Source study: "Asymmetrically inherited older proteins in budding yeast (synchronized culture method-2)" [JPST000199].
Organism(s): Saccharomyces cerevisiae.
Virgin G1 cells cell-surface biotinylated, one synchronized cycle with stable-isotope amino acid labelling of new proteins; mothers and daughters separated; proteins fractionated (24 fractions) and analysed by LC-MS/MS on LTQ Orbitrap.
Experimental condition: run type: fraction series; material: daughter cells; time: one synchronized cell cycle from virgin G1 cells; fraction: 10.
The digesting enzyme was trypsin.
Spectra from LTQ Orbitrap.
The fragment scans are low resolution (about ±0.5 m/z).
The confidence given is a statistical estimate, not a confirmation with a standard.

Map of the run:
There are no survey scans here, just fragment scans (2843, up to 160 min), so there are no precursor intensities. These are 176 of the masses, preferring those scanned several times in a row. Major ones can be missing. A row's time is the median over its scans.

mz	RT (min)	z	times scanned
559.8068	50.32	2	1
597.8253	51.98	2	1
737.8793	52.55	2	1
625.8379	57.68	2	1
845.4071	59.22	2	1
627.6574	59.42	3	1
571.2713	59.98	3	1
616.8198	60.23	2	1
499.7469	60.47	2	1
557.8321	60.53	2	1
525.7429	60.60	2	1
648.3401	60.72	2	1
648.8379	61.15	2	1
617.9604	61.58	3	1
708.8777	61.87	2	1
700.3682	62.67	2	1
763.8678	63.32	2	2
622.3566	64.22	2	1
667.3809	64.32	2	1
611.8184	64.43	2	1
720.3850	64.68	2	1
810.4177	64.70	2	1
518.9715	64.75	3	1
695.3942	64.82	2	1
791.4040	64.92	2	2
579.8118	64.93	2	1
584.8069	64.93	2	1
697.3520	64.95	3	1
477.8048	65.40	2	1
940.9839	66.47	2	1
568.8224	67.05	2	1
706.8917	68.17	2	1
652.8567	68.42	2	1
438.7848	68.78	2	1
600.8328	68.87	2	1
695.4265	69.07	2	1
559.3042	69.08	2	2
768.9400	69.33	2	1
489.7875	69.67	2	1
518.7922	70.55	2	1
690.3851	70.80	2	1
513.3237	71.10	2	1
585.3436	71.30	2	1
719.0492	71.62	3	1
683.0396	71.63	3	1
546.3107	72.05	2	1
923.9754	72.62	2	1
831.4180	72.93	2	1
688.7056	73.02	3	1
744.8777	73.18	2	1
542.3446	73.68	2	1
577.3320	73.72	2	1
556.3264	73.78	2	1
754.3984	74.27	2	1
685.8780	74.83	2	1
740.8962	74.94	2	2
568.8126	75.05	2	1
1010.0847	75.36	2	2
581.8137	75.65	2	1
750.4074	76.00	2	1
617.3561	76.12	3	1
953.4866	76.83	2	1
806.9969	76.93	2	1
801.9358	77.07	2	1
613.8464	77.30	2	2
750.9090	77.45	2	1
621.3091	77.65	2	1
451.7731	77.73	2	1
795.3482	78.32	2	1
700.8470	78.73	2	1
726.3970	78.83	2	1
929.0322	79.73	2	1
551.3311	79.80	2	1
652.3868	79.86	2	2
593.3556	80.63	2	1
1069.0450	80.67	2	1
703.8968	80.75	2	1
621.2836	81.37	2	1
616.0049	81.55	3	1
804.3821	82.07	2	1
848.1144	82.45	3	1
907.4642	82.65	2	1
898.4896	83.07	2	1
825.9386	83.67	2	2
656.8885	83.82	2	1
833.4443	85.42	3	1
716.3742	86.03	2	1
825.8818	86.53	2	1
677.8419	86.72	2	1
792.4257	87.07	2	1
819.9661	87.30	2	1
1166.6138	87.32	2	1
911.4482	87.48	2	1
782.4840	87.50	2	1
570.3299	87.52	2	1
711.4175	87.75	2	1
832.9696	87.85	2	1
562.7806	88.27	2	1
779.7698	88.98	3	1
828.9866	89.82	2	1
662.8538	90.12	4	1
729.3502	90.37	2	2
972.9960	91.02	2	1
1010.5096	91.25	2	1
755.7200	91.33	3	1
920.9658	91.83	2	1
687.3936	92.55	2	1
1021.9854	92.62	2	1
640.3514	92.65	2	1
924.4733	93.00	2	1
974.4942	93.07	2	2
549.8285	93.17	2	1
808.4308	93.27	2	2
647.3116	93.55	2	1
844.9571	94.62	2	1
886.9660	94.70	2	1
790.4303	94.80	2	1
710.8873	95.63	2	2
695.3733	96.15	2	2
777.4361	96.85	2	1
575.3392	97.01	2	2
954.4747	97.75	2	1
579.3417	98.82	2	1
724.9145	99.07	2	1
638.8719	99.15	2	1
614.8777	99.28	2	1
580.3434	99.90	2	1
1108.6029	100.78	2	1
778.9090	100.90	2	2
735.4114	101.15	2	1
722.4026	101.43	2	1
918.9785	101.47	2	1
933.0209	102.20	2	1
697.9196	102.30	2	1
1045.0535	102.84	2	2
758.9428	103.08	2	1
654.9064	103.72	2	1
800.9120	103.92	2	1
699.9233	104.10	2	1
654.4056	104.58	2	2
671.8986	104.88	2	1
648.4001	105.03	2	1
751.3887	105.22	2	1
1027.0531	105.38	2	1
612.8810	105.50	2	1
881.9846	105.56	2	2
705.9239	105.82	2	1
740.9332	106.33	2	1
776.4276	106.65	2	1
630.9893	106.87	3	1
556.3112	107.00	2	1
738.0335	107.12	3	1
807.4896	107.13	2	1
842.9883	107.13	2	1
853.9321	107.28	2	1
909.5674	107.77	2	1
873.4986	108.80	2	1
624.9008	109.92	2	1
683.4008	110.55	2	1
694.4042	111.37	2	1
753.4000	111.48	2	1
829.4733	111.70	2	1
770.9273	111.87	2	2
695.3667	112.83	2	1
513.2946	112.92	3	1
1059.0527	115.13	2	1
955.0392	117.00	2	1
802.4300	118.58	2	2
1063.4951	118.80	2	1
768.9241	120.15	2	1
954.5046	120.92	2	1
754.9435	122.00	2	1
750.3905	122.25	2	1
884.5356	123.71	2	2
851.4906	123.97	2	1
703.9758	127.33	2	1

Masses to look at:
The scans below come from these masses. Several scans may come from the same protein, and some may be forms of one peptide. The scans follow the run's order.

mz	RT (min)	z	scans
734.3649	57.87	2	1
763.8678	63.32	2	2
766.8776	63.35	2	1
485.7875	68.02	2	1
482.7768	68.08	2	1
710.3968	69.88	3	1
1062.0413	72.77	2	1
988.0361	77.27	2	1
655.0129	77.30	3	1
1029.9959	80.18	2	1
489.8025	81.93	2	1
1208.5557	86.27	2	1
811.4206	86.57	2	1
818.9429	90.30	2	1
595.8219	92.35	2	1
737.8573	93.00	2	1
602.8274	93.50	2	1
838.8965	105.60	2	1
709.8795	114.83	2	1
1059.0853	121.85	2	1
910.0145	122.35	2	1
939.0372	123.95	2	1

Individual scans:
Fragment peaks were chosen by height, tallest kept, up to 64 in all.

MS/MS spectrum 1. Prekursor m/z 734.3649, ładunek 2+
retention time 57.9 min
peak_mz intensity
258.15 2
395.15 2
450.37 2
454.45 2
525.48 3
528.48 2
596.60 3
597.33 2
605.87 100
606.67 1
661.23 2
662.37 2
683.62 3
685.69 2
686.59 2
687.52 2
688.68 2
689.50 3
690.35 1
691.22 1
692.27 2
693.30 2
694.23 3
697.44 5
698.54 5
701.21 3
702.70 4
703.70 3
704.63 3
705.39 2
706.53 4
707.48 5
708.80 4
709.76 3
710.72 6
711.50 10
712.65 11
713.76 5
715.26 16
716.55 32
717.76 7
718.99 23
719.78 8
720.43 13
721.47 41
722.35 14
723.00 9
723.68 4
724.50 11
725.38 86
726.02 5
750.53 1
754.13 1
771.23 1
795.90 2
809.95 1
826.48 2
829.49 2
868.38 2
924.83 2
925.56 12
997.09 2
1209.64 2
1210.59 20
Peak identities:
* 525.48 = y5
* 925.56 = y10
* 1210.59 = y13
* 605.87 = y13(2+)
* 395.15 = b4-NH3
* 725.38 = precursor-H2O(2+)
Suggested sequence: QEPGMGGQSAASLTK(+6) 0.98
Source protein: Replication factor A protein 1 (RFA1, P22336)

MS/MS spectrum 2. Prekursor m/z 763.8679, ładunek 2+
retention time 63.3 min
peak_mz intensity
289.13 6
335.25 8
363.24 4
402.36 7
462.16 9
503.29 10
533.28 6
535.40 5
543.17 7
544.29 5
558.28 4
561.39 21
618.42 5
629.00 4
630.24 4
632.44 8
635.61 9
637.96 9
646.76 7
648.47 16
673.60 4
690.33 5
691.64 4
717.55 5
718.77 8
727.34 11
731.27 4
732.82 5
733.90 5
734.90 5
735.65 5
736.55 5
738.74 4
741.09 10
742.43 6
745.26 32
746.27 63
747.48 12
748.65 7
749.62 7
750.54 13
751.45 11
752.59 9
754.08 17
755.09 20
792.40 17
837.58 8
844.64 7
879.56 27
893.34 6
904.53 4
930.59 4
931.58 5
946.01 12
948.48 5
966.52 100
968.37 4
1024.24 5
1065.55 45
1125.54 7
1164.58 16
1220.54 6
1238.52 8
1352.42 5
Peak identities:
* 289.13 = y2
* 402.36 = y3
* 503.29 = y4
* 632.44 = y5
* 792.40 = y6
* 879.56 = y7
* 966.52 = y8
* 1065.55 = y9
* 1164.58 = y10
* 690.33 = y12(2+)
* 363.24 = b3
* 462.16 = b4
* 561.39 = b5
* 648.47 = b6
* 1125.54 = b10
* 1238.52 = b11
* 948.48 = y8-H2O
* 637.96 = y11-H2O(2+)
* 1220.54 = b11-H2O
* 335.25 = a3
* 755.09 = precursor-H2O(2+)
Suggested sequence: FSQVVSSC(cam)ETLNR 0.99
Source protein: Uncharacterized protein YGR111W (YGR111W, P53265)

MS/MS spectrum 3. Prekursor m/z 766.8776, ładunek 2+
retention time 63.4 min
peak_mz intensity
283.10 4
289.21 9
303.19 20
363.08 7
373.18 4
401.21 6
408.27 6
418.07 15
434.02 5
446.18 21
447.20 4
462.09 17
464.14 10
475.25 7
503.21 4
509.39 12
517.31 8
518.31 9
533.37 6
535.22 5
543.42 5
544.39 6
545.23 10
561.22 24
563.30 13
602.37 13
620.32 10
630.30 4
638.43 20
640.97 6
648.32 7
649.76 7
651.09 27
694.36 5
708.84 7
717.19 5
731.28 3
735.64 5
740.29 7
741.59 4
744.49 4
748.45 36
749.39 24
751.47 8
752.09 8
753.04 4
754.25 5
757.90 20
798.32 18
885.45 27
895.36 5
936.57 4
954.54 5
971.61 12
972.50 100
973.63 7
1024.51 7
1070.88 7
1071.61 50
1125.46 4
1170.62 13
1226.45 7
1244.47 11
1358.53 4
Compared with scan 2, the neutral mass is about 6.02 Da heavier. The peaks in common include scan 2's b3, b4, b5, b6 and b10. Moved by the same mass: scan 2's y3 to 408.27, y4 to 509.39, y5 to 638.43, y6 to 798.32, y7 to 885.45.
Peak identities:
* 408.27 = y3
* 509.39 = y4
* 638.43 = y5
* 798.32 = y6
* 885.45 = y7
* 972.50 = y8
* 1071.61 = y9
* 1170.62 = y10
* 363.08 = b3
* 462.09 = b4
* 561.22 = b5
* 648.32 = b6
* 895.36 = b8
* 1024.51 = b9
* 1125.46 = b10
* 954.54 = y8-H2O
* 543.42 = b5-H2O
* 544.39 = b5-NH3
* 630.30 = b6-H2O
* 533.37 = a5
* 620.32 = y5-H2O or a6
* 757.90 = precursor-H2O(2+)
* 973.63 = y8+i
Suggested sequence: FSQVVSSC(cam)ETLNR(+6) 0.99
Source protein: Uncharacterized protein YGR111W (YGR111W, P53265)

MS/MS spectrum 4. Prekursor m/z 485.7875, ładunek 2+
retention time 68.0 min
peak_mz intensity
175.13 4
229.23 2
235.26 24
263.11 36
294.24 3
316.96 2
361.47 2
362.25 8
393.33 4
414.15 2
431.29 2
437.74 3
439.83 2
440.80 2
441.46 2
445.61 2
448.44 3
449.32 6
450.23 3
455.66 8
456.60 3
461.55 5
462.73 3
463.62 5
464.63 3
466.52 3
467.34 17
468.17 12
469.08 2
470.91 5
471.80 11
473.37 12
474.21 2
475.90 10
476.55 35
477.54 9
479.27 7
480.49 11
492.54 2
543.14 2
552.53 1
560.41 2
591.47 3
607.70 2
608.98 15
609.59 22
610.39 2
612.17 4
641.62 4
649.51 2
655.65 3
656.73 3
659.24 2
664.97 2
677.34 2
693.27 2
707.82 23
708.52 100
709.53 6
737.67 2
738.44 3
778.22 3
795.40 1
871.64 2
Peak identities:
* 294.24 = y2
* 393.33 = y3
* 480.49 = y4
* 609.59 = y5
* 708.52 = y6
* 871.64 = y7
* 263.11 = b2
* 362.25 = b3
* 677.34 = b6
* 591.47 = y5-H2O
* 473.37 = b4-H2O
* 560.41 = b5-H2O
* 235.26 = a2
* 476.55 = precursor-H2O(2+)
* 474.21 = b4-H2O+i
* 709.53 = y6+i
Suggested sequence: VYVESVLR(+6) 0.99
Source protein: V-type proton ATPase subunit C (VMA5, P31412)

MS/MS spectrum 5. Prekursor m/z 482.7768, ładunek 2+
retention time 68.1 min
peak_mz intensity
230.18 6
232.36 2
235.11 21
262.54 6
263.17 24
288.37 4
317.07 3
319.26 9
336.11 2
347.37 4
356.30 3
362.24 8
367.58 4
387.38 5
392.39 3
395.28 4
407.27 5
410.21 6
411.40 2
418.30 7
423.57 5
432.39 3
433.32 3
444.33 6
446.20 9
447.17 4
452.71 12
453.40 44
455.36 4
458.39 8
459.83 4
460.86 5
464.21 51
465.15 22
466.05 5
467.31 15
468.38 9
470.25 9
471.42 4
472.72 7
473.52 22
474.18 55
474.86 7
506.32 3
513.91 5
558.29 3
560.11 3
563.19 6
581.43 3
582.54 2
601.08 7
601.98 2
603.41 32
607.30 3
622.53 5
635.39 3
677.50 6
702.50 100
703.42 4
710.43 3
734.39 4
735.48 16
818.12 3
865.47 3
Against scan 4, the neutral mass is about 6.02 Da lighter. Shared peaks include scan 4's b2, b3 and b6. Moved by the same mass: scan 4's y2 to 288.37, y3 to 387.38, y5 to 603.41, y6 to 702.50, y7 to 865.47.
Peak identities:
* 288.37 = y2
* 387.38 = y3
* 603.41 = y5
* 702.50 = y6
* 865.47 = y7
* 263.17 = b2
* 362.24 = b3
* 677.50 = b6
* 235.11 = a2
* 703.42 = y6+i
Suggested sequence: VYVESVLR 0.99
Source protein: V-type proton ATPase subunit C (VMA5, P31412)

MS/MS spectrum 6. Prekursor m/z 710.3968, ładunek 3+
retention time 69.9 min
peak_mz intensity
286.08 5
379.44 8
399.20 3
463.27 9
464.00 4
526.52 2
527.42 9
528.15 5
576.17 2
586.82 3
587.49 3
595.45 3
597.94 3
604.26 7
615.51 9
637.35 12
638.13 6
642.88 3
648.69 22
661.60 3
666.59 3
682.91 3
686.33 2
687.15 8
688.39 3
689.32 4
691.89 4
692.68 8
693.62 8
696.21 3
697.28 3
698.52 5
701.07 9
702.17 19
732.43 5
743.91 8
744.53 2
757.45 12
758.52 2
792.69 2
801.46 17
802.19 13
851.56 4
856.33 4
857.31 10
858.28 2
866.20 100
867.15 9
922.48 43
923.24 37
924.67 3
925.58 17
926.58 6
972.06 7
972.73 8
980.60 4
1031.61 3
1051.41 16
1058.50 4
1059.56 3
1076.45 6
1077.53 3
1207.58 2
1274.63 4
Peak identities:
* 925.58 = y8
* 463.27 = y8(2+)
* 586.82 = y10(2+)
* 637.35 = y11(2+)
* 743.91 = y13(2+)
* 801.46 = y14(2+)
* 866.20 = y15(2+)
* 922.48 = y16(2+)
* 615.51 = y16(3+)
* 972.06 = y17(2+)
* 648.69 = y17(3+)
* 286.08 = b3
* 399.20 = b4
* 857.31 = y15-H2O(2+)
* 757.45 = y6 or b7
* 926.58 = y8+i
Suggested sequence: ADVIEDNVTLK(+6)PAPLQTHR(+6) 0.99
Source protein: Transcription factor TFIIIB component B'' (BDP1, P46678)

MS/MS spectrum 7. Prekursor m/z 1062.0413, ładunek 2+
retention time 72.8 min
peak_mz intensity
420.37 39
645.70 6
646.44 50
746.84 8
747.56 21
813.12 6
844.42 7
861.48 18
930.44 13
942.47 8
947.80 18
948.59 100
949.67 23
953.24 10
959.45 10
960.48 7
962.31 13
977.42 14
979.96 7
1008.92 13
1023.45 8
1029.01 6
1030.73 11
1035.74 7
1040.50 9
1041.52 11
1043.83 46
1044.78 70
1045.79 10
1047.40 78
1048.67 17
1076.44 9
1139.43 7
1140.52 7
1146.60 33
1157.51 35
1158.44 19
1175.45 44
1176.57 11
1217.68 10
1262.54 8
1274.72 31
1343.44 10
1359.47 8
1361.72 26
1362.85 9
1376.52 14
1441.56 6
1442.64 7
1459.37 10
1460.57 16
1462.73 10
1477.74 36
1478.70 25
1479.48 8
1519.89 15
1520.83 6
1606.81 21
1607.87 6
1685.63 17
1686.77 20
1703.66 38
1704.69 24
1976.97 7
Peak identities:
* 420.37 = y4
* 646.44 = y6
* 747.56 = y7
* 861.48 = y8
* 948.59 = y9
* 1047.40 = y10
* 1146.60 = y11
* 1217.68 = y12
* 1274.72 = y13
* 1361.72 = y14
* 1462.73 = y15
* 1519.89 = y16
* 1606.81 = y17
* 962.31 = y20(2+)
* 977.42 = b11
* 1076.44 = b12
* 1175.45 = b13
* 1262.54 = b14
* 1376.52 = b15
* 1477.74 = b16
* 1703.66 = b18
* 844.42 = y8-NH3
* 930.44 = y9-H2O
* 953.24 = y20-H2O(2+)
* 959.45 = b11-H2O
* 1157.51 = b13-H2O
* 1359.47 = b15-NH3
* 1460.57 = b16-NH3
* 1685.63 = b18-H2O
* 1686.77 = b18-NH3
* 949.67 = y9+i
* 1158.44 = b13-H2O+i
* 1176.57 = b13+i
* 1362.85 = y14+i
* 1478.70 = b16+i
* 1520.83 = y16+i
* 1607.87 = y17+i
* 1704.69 = b18+i
Suggested sequence: SIMNASGTSGAVVSNTPEPGLK(+6) 0.99
Source protein: Phosphopantothenoylcysteine decarboxylase subunit VHS3 (VHS3, Q08438)

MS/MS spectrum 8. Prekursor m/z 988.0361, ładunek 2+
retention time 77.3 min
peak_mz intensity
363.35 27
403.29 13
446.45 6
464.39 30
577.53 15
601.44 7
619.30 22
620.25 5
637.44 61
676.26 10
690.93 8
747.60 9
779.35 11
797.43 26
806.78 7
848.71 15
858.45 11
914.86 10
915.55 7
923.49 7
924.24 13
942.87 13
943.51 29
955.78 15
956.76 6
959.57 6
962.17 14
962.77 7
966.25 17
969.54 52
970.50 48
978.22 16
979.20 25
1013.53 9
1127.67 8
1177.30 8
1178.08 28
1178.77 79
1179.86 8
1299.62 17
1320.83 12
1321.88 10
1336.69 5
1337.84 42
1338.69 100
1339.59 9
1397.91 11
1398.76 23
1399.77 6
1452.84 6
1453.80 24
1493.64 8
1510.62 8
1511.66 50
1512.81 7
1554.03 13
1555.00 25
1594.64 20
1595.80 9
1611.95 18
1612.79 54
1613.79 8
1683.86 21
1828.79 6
Peak identities:
* 363.35 = y3
* 464.39 = y4
* 577.53 = y5
* 747.60 = y7
* 848.71 = y8
* 962.77 = y9
* 1013.53 = b8
* 1127.67 = b9
* 1299.62 = b11
* 1398.76 = b12
* 1511.66 = b13
* 1612.79 = b14
* 446.45 = y4-H2O
* 979.20 = precursor-H2O(2+)
* 1399.77 = b12+i
* 1512.81 = b13+i
* 1613.79 = b14+i
Suggested sequence: K(+6)YETDC(cam)PLNTAVITPLK(+6) 0.90
Source protein: Eukaryotic translation initiation factor 3 subunit I (TIF34, P40217)

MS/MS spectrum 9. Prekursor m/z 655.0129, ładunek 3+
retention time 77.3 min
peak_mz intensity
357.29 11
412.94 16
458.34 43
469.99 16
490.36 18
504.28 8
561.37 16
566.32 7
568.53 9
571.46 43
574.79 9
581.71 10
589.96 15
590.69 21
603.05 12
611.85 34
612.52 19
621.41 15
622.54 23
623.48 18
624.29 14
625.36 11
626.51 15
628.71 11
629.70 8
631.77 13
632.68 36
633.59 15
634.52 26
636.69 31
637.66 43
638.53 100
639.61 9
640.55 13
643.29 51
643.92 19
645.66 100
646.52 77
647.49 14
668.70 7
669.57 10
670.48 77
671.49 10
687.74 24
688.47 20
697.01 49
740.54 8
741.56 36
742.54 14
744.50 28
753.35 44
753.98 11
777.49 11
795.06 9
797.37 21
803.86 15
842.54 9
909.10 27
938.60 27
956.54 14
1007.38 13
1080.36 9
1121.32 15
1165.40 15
Peak identities:
* 357.29 = y3
* 458.34 = y4
* 571.46 = y5
* 670.48 = y6
* 741.56 = y7
* 842.54 = y8
* 956.54 = y9
* 797.37 = b6
* 561.37 = b9(2+)
* 611.85 = b10(2+)
* 697.01 = b12(2+)
* 753.35 = b13(2+)
* 803.86 = b14(2+)
* 638.53 = b11-H2O(2+)
* 744.50 = b13-H2O(2+)
* 795.06 = b14-H2O(2+)
* 504.28 = b8(2+) or b4-H2O
* 909.10 = b16(2+) or y16-H2O(2+)
* 671.49 = y6+i
* 742.54 = y7+i
Suggested sequence: KYETDC(cam)PLNTAVITPLK 0.99
Source protein: Eukaryotic translation initiation factor 3 subunit I (TIF34, P40217)

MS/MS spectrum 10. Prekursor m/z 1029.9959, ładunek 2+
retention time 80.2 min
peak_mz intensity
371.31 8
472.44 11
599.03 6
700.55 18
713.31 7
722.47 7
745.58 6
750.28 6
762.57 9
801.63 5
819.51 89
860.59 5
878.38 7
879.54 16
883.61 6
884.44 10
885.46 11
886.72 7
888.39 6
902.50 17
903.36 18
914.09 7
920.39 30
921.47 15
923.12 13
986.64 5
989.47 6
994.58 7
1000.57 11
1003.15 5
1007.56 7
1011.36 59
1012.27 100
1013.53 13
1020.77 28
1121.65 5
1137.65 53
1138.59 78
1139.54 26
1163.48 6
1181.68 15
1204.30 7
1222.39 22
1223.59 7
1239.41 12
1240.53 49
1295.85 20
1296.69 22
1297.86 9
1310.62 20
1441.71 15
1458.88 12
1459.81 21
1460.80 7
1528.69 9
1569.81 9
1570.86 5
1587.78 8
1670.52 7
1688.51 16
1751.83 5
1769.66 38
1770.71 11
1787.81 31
Peak identities:
* 371.31 = y3
* 472.44 = y4
* 722.47 = y6
* 819.51 = y7
* 920.39 = y8
* 1181.68 = y10
* 1310.62 = y11
* 1441.71 = y12
* 1528.69 = y13
* 923.12 = y16(2+)
* 878.38 = b8
* 1139.54 = b10
* 1240.53 = b11
* 1587.78 = b14
* 1787.81 = b16
* 902.50 = y8-H2O
* 903.36 = y8-NH3
* 1163.48 = y10-H2O
* 914.09 = y16-H2O(2+)
* 1007.56 = b9-H2O
* 1569.81 = b14-H2O
* 1020.77 = precursor-H2O(2+)
* 921.47 = y8+i
* 1570.86 = b14-H2O+i
Suggested sequence: TIQSTSMEFNTPSYTVPR 0.99
Source protein: Protein HIR2 (HIR2, P32480)

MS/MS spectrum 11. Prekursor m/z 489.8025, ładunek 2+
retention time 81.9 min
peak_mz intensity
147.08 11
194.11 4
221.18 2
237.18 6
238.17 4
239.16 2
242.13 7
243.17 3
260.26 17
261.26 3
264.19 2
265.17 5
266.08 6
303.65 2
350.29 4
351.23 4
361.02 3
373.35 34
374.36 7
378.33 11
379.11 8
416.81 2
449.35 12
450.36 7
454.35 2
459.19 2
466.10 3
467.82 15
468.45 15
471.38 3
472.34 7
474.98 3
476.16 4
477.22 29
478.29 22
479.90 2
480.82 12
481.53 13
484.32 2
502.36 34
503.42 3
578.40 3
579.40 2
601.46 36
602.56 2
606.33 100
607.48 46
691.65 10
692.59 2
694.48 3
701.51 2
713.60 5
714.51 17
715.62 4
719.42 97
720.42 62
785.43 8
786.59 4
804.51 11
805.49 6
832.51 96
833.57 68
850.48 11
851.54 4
Peak identities:
* 147.08 = y1
* 260.26 = y2
* 373.35 = y3
* 350.29 = b3
* 478.29 = b4
* 606.33 = b5
* 719.42 = b6
* 832.51 = b7
* 484.32 = y4-NH3
* 804.51 = a7
* 480.82 = precursor-H2O(2+)
* 374.36 = y3+i
* 607.48 = b5+i
Suggested sequence: VSYQKLLK 0.90
Source protein: Pre-mRNA-splicing factor 8 (PRP8, P33334)

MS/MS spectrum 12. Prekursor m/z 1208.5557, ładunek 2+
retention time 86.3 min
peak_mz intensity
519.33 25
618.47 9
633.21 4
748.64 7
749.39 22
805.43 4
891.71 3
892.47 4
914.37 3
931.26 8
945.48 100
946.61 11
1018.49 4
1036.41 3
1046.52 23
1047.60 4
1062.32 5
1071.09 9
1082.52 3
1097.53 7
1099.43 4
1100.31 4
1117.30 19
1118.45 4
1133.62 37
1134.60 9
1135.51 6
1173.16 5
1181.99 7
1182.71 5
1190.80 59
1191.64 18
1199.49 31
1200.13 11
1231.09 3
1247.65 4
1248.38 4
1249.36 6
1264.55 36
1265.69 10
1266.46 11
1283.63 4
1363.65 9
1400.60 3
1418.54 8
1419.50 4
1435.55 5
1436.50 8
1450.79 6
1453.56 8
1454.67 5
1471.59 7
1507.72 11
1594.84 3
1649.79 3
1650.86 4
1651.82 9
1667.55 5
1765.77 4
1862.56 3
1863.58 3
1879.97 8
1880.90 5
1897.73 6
Peak identities:
* 519.33 = y4
* 618.47 = y5
* 749.39 = y6
* 945.48 = y8
* 1046.52 = y9
* 1133.62 = y10
* 1264.55 = y11
* 1363.65 = y12
* 1450.79 = y13
* 1507.72 = y14
* 1594.84 = y15
* 1651.82 = y16
* 1765.77 = y17
* 1071.09 = y21(2+)
* 1283.63 = b13
* 1471.59 = b15
* 1247.65 = y11-NH3
* 633.21 = b6-H2O
* 805.43 = b8-NH3
* 892.47 = b9-NH3
* 1036.41 = b11-NH3
* 1266.46 = b13-NH3
* 1453.56 = b15-H2O
* 1649.79 = b17-H2O
* 1650.86 = b17-NH3
* 1199.49 = precursor-H2O(2+)
* 946.61 = y8+i
* 1047.60 = y9+i
* 1134.60 = y10+i
* 1265.69 = y11+i
Suggested sequence: QFGGFNNGSGSVMSTPVMVSQER 0.99
Source protein: SED5-binding protein 3 (SFB3, P38810)

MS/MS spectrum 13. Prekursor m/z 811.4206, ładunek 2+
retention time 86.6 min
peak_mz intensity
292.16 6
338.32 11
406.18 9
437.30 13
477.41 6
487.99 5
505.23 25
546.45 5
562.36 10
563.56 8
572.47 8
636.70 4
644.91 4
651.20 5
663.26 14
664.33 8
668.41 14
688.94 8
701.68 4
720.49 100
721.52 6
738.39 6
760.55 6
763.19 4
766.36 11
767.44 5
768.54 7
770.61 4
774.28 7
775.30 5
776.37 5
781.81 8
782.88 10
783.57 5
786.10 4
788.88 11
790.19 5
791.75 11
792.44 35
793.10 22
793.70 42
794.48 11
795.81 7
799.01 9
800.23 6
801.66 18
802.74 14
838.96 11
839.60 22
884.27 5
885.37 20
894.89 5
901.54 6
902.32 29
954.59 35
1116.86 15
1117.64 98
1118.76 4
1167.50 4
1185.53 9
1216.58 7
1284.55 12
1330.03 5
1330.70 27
Peak identities:
* 839.60 = y7
* 954.59 = y8
* 1117.64 = y9
* 1216.58 = y10
* 1330.70 = y11
* 292.16 = b2
* 406.18 = b3
* 505.23 = b4
* 668.41 = b5
* 783.57 = b6
* 651.20 = b5-NH3
* 766.36 = b6-NH3
* 477.41 = a4
* 767.44 = b6-NH3+i
* 1118.76 = y9+i
Suggested sequence: YQNVYDLPSVVYR(+6) 0.70; else none of these 0.30
Source protein: GTPase-activating protein BEM3 (BEM3, P32873), if the peptide is right

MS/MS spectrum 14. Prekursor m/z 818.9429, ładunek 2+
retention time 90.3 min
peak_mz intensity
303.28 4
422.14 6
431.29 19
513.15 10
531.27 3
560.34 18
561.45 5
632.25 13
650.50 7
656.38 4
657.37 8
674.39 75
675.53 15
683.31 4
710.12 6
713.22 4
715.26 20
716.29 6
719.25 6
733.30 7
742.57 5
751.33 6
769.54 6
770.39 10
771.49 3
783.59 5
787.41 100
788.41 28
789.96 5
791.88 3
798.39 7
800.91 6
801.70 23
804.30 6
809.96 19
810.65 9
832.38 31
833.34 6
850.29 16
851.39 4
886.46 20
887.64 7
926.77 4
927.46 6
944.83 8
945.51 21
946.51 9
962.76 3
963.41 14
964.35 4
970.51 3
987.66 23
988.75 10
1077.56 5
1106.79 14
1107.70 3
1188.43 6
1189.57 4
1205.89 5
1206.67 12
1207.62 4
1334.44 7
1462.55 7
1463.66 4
Peak identities: nothing assigned
Suggested sequence: unassigned

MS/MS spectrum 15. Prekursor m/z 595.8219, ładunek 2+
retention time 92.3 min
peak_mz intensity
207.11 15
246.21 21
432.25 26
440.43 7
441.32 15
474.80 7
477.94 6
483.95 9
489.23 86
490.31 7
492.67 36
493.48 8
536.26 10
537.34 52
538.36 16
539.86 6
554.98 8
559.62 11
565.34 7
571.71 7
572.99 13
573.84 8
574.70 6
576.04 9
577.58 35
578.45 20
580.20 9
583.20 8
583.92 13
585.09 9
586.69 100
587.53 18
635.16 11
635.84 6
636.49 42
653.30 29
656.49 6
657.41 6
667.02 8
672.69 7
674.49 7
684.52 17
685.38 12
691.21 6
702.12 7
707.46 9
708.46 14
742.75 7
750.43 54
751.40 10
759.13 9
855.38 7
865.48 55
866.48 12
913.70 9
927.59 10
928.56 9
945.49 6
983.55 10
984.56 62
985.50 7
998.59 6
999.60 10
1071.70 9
Peak identities: nothing assigned
Suggested sequence: not identified

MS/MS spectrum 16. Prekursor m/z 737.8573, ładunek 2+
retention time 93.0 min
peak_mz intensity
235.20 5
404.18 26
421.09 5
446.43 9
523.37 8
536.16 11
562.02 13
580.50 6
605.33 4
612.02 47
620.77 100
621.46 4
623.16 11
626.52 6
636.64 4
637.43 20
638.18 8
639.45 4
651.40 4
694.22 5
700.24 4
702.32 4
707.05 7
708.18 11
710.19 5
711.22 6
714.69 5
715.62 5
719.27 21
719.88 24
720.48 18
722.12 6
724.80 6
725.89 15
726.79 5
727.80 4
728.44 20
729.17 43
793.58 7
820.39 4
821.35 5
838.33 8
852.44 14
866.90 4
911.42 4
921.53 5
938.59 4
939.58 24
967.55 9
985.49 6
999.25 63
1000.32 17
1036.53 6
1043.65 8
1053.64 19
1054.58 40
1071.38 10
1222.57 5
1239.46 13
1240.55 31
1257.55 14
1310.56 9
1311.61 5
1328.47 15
Peak identities:
* 523.37 = y4
* 580.50 = y5
* 637.43 = y6
* 852.44 = y8
* 939.58 = y9
* 1054.58 = y10
* 1240.55 = y11
* 620.77 = y11(2+)
* 694.22 = y12(2+)
* 235.20 = b2
* 421.09 = b3
* 536.16 = b4
* 623.16 = b5
* 838.33 = b7
* 921.53 = y9-H2O
* 1036.53 = y10-H2O
* 1222.57 = y11-H2O
* 612.02 = y11-H2O(2+)
* 404.18 = b3-NH3
* 605.33 = b5-H2O
* 719.27 = b6-H2O
* 820.39 = b7-H2O
* 821.35 = b7-NH3
* 729.17 = precursor-H2O(2+)
Suggested sequence: SFWDSNTGGLWAK(+6) 0.99
Source protein: Protein RFS1 (RFS1, P38234)

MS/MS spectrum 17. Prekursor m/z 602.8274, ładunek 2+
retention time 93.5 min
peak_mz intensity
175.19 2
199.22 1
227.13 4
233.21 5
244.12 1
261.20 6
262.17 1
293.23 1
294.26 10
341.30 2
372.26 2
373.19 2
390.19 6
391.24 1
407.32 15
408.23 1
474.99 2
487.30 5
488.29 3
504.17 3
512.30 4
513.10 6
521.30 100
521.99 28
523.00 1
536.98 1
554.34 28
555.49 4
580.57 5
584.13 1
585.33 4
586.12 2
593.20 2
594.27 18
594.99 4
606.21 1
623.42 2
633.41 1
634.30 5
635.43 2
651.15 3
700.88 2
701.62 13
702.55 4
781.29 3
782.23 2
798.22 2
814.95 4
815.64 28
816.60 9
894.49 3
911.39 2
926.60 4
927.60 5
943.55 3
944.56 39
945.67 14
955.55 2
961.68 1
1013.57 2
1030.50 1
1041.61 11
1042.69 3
Peak identities:
* 294.26 = y2
* 407.32 = y3
* 554.34 = y4
* 701.62 = y5
* 815.64 = y6
* 944.56 = y7
* 1041.61 = y8
* 521.30 = y8(2+)
* 261.20 = b2
* 390.19 = b3
* 504.17 = b4
* 926.60 = y7-H2O
* 927.60 = y7-NH3
* 373.19 = b3-NH3
* 487.30 = b4-NH3
* 634.30 = b5-NH3
* 781.29 = b6-NH3
* 894.49 = b7-NH3
* 233.21 = a2
* 391.24 = b3+i
* 408.23 = y3+i
* 555.49 = y4+i
* 635.43 = b5-NH3+i
* 702.55 = y5+i
* 782.23 = b6-NH3+i
* 816.60 = y6+i
* 945.67 = y7+i
* 1042.69 = y8+i
Suggested sequence: YPENFFILR(+6) 0.50; else YPENFFLLR(+6) 0.50
The sequence fits with Ile and with Leu.
Source protein: Serine/threonine-protein phosphatase PP1-2 (GLC7, P32598) (or a close relative)

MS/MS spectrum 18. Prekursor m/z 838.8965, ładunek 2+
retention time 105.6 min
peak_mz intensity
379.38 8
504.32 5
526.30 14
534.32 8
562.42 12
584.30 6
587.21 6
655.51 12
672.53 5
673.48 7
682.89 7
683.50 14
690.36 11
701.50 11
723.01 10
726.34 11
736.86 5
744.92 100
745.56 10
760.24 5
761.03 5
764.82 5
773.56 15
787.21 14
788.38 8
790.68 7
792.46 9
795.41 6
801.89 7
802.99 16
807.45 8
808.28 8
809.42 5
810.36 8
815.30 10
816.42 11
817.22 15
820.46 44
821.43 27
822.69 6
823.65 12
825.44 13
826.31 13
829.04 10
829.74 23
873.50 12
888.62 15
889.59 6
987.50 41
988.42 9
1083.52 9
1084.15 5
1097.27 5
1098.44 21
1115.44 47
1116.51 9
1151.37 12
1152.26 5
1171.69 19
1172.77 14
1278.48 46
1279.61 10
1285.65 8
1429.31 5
Peak identities:
* 379.38 = y3
* 526.30 = y4
* 655.51 = y5
* 726.34 = y6
* 873.50 = y7
* 987.50 = y8
* 1115.44 = y9
* 1278.48 = y10
* 744.92 = y12(2+)
* 773.56 = y13(2+)
* 562.42 = b5
* 690.36 = b6
* 1151.37 = b10
* 1098.44 = y9-NH3
* 672.53 = b6-H2O
* 673.48 = b6-NH3
* 534.32 = a5
* 829.74 = precursor-H2O(2+)
* 988.42 = y8+i
* 1116.51 = y9+i
* 1152.26 = b10+i
* 1279.61 = y10+i
Suggested sequence: MGPLYQNFAEFMTK 0.99
Source protein: Cohesin subunit SCC3 (IRR1, P40541)

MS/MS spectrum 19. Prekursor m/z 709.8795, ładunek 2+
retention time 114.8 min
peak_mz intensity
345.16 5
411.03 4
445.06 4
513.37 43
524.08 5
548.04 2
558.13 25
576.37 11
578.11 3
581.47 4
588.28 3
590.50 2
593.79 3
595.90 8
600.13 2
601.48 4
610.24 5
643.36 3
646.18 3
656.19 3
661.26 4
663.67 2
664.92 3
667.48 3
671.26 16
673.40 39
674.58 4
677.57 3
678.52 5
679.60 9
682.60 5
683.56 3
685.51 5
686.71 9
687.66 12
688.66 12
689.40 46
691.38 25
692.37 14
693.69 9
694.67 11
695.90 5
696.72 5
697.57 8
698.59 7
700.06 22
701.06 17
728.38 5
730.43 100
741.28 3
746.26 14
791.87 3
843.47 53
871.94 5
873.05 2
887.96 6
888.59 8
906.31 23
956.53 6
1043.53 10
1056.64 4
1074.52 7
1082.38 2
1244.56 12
Peak identities:
* 345.16 = y3
* 513.37 = y5
* 673.40 = y6
* 730.43 = y7
* 843.47 = y8
* 956.53 = y9
* 1043.53 = y10
* 595.90 = y11(2+)
* 576.37 = b5
* 689.40 = b6
* 906.31 = b8
* 1074.52 = b10
* 1244.56 = b12
* 728.38 = b7-H2O
* 888.59 = b8-H2O
* 1056.64 = b10-H2O
* 674.58 = y6+i
Suggested sequence: DLFSILGC(cam)PAGLR 0.99
Source protein: Ferulic acid decarboxylase 1 (FDC1, Q03034)

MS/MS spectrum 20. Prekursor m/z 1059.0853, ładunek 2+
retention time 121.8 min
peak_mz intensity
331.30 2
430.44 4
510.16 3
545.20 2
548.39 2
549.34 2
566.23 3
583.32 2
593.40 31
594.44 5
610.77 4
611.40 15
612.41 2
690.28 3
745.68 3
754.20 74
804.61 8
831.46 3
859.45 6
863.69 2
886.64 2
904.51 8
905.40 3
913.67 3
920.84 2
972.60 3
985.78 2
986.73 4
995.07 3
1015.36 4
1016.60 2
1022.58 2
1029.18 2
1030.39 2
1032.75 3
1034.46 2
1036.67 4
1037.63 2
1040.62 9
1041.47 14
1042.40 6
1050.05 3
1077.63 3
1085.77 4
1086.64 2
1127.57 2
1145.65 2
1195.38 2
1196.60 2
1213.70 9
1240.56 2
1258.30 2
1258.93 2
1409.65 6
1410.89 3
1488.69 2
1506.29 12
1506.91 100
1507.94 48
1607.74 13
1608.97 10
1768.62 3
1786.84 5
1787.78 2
Peak identities:
* 331.30 = y3
* 430.44 = y4
* 859.45 = y8
* 972.60 = y9
* 1085.77 = y10
* 1213.70 = y11
* 1409.65 = y13
* 1506.91 = y14
* 754.20 = y14(2+)
* 1607.74 = y15
* 804.61 = y15(2+)
* 913.67 = y17(2+)
* 995.07 = y18(2+)
* 510.16 = b5
* 611.40 = b6
* 904.51 = b9
* 1032.75 = b10
* 1145.65 = b11
* 1258.93 = b12
* 1786.84 = b17
* 593.40 = b6-H2O
* 690.28 = b7-H2O
* 886.64 = b9-H2O
* 1015.36 = b10-NH3
* 1127.57 = b11-H2O
* 583.32 = a6
* 1050.05 = precursor-H2O(2+)
* 594.44 = b6-H2O+i
* 612.41 = b6+i
* 905.40 = b9+i
* 1086.64 = y10+i
* 1507.94 = y14+i
* 1787.78 = b17+i
Suggested sequence: GAYFATPPVQLINSLDVALK 0.99
Source protein: Alanine--glyoxylate aminotransferase 1 (AGX1, P43567)

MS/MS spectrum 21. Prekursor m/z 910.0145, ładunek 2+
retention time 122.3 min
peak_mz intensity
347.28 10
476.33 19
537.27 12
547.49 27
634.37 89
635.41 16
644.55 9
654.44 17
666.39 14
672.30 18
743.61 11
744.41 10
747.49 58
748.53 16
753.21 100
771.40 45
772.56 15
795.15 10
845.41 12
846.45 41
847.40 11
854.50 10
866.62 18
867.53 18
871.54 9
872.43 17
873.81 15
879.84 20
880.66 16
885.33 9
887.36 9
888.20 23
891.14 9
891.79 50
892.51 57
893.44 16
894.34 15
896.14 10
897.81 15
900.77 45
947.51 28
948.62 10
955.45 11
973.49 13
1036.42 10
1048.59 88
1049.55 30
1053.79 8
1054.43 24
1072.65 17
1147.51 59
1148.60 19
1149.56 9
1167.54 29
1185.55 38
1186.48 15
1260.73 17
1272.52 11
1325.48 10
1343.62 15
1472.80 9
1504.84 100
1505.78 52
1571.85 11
Peak identities:
* 347.28 = y3
* 476.33 = y4
* 547.49 = y5
* 634.37 = y6
* 747.49 = y7
* 846.45 = y8
* 947.51 = y9
* 1048.59 = y10
* 1147.51 = y11
* 1260.73 = y12
* 1504.84 = y14
* 866.62 = y17(2+)
* 672.30 = b7
* 771.40 = b8
* 872.43 = b9
* 973.49 = b10
* 1072.65 = b11
* 1185.55 = b12
* 1272.52 = b13
* 1343.62 = b14
* 1472.80 = b15
* 1571.85 = b16
* 654.44 = b7-H2O
* 854.50 = b9-H2O
* 955.45 = b10-H2O
* 1054.43 = b11-H2O
* 1167.54 = b12-H2O
* 753.21 = y14(2+) or b8-H2O
* 900.77 = precursor-H2O(2+)
* 635.41 = y6+i
* 748.53 = y7+i
* 772.56 = b8+i
* 847.40 = y8+i
* 948.62 = y9+i
* 1049.55 = y10+i
* 1148.60 = y11+i
* 1186.48 = b12+i
* 1505.78 = y14+i
Suggested sequence: SGGLPFLVTTVLSAEVTK 0.99
Source protein: tRNA (32-2'-O)-methyltransferase regulator TRM732 (TRM732, Q03496)

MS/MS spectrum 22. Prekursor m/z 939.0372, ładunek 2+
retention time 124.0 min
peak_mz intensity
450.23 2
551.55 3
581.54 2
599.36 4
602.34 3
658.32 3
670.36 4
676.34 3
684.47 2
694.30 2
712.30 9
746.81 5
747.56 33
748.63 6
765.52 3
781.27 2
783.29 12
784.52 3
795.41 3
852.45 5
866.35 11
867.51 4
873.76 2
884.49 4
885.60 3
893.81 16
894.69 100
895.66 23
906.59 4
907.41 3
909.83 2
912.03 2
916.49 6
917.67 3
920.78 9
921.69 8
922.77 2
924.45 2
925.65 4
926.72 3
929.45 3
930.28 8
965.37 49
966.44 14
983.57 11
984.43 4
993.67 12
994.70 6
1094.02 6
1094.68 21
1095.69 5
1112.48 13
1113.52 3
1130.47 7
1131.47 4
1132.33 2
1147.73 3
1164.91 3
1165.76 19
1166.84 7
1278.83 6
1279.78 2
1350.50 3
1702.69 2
Peak identities:
* 450.23 = y4
* 551.55 = y5
* 747.56 = y7
* 894.69 = y8
* 993.67 = y9
* 1094.68 = y10
* 1165.76 = y11
* 1278.83 = y12
* 599.36 = b6
* 712.30 = b7
* 783.29 = b8
* 884.49 = b9
* 983.57 = b10
* 1147.73 = y11-H2O
* 765.52 = b8-H2O
* 866.35 = b9-H2O
* 1112.48 = b11-H2O
* 684.47 = a7
* 748.63 = y7+i
* 885.60 = b9+i
* 895.66 = y8+i
* 984.43 = b10+i
* 994.70 = y9+i
* 1095.69 = y10+i
* 1113.52 = b11-H2O+i
* 1166.84 = y11+i
* 1279.78 = y12+i
Suggested sequence: IGPMEAIATVFPVTGLVR(+6) 0.90
Source protein: 5'-3' exoribonuclease 1 (XRN1, P22147)

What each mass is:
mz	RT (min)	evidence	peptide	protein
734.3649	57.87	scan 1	QEPGMGGQSAASLTK(+6)	RFA1
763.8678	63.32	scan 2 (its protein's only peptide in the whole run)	FSQVVSSC(cam)ETLNR	YGR111W (rests on one peptide)
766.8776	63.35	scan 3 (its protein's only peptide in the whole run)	FSQVVSSC(cam)ETLNR(+6)	YGR111W (rests on one peptide)
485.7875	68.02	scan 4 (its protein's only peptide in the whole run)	VYVESVLR(+6)	VMA5 (rests on one peptide)
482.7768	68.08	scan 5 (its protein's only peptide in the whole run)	VYVESVLR	VMA5 (rests on one peptide)
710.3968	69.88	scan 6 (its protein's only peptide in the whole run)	ADVIEDNVTLK(+6)PAPLQTHR(+6)	BDP1 (rests on one peptide)
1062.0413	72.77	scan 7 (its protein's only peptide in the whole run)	SIMNASGTSGAVVSNTPEPGLK(+6)	VHS3 (rests on one peptide)
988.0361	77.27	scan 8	K(+6)YETDC(cam)PLNTAVITPLK(+6)	TIF34
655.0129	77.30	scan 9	KYETDC(cam)PLNTAVITPLK	TIF34
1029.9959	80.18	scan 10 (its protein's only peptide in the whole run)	TIQSTSMEFNTPSYTVPR	HIR2 (rests on one peptide)
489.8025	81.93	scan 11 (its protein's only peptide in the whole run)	VSYQKLLK	PRP8 (rests on one peptide)
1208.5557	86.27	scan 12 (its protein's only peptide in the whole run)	QFGGFNNGSGSVMSTPVMVSQER	SFB3 (rests on one peptide)
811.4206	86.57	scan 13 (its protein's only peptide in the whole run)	YQNVYDLPSVVYR(+6) (uncertain)	BEM3, if the peptide is right (rests on one peptide)
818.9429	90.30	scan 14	unknown	-
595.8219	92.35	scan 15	unknown	-
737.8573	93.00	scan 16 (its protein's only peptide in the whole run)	SFWDSNTGGLWAK(+6)	RFS1 (rests on one peptide)
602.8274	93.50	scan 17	YPENFFILR(+6) (I or L uncertain)	GLC7 (or a close relative)
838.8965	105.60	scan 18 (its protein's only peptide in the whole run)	MGPLYQNFAEFMTK	IRR1 (rests on one peptide)
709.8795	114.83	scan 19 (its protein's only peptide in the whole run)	DLFSILGC(cam)PAGLR	FDC1 (rests on one peptide)
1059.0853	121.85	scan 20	GAYFATPPVQLINSLDVALK	AGX1
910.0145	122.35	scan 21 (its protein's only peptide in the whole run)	SGGLPFLVTTVLSAEVTK	TRM732 (rests on one peptide)
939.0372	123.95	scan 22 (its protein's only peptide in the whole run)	IGPMEAIATVFPVTGLVR(+6)	XRN1 (rests on one peptide)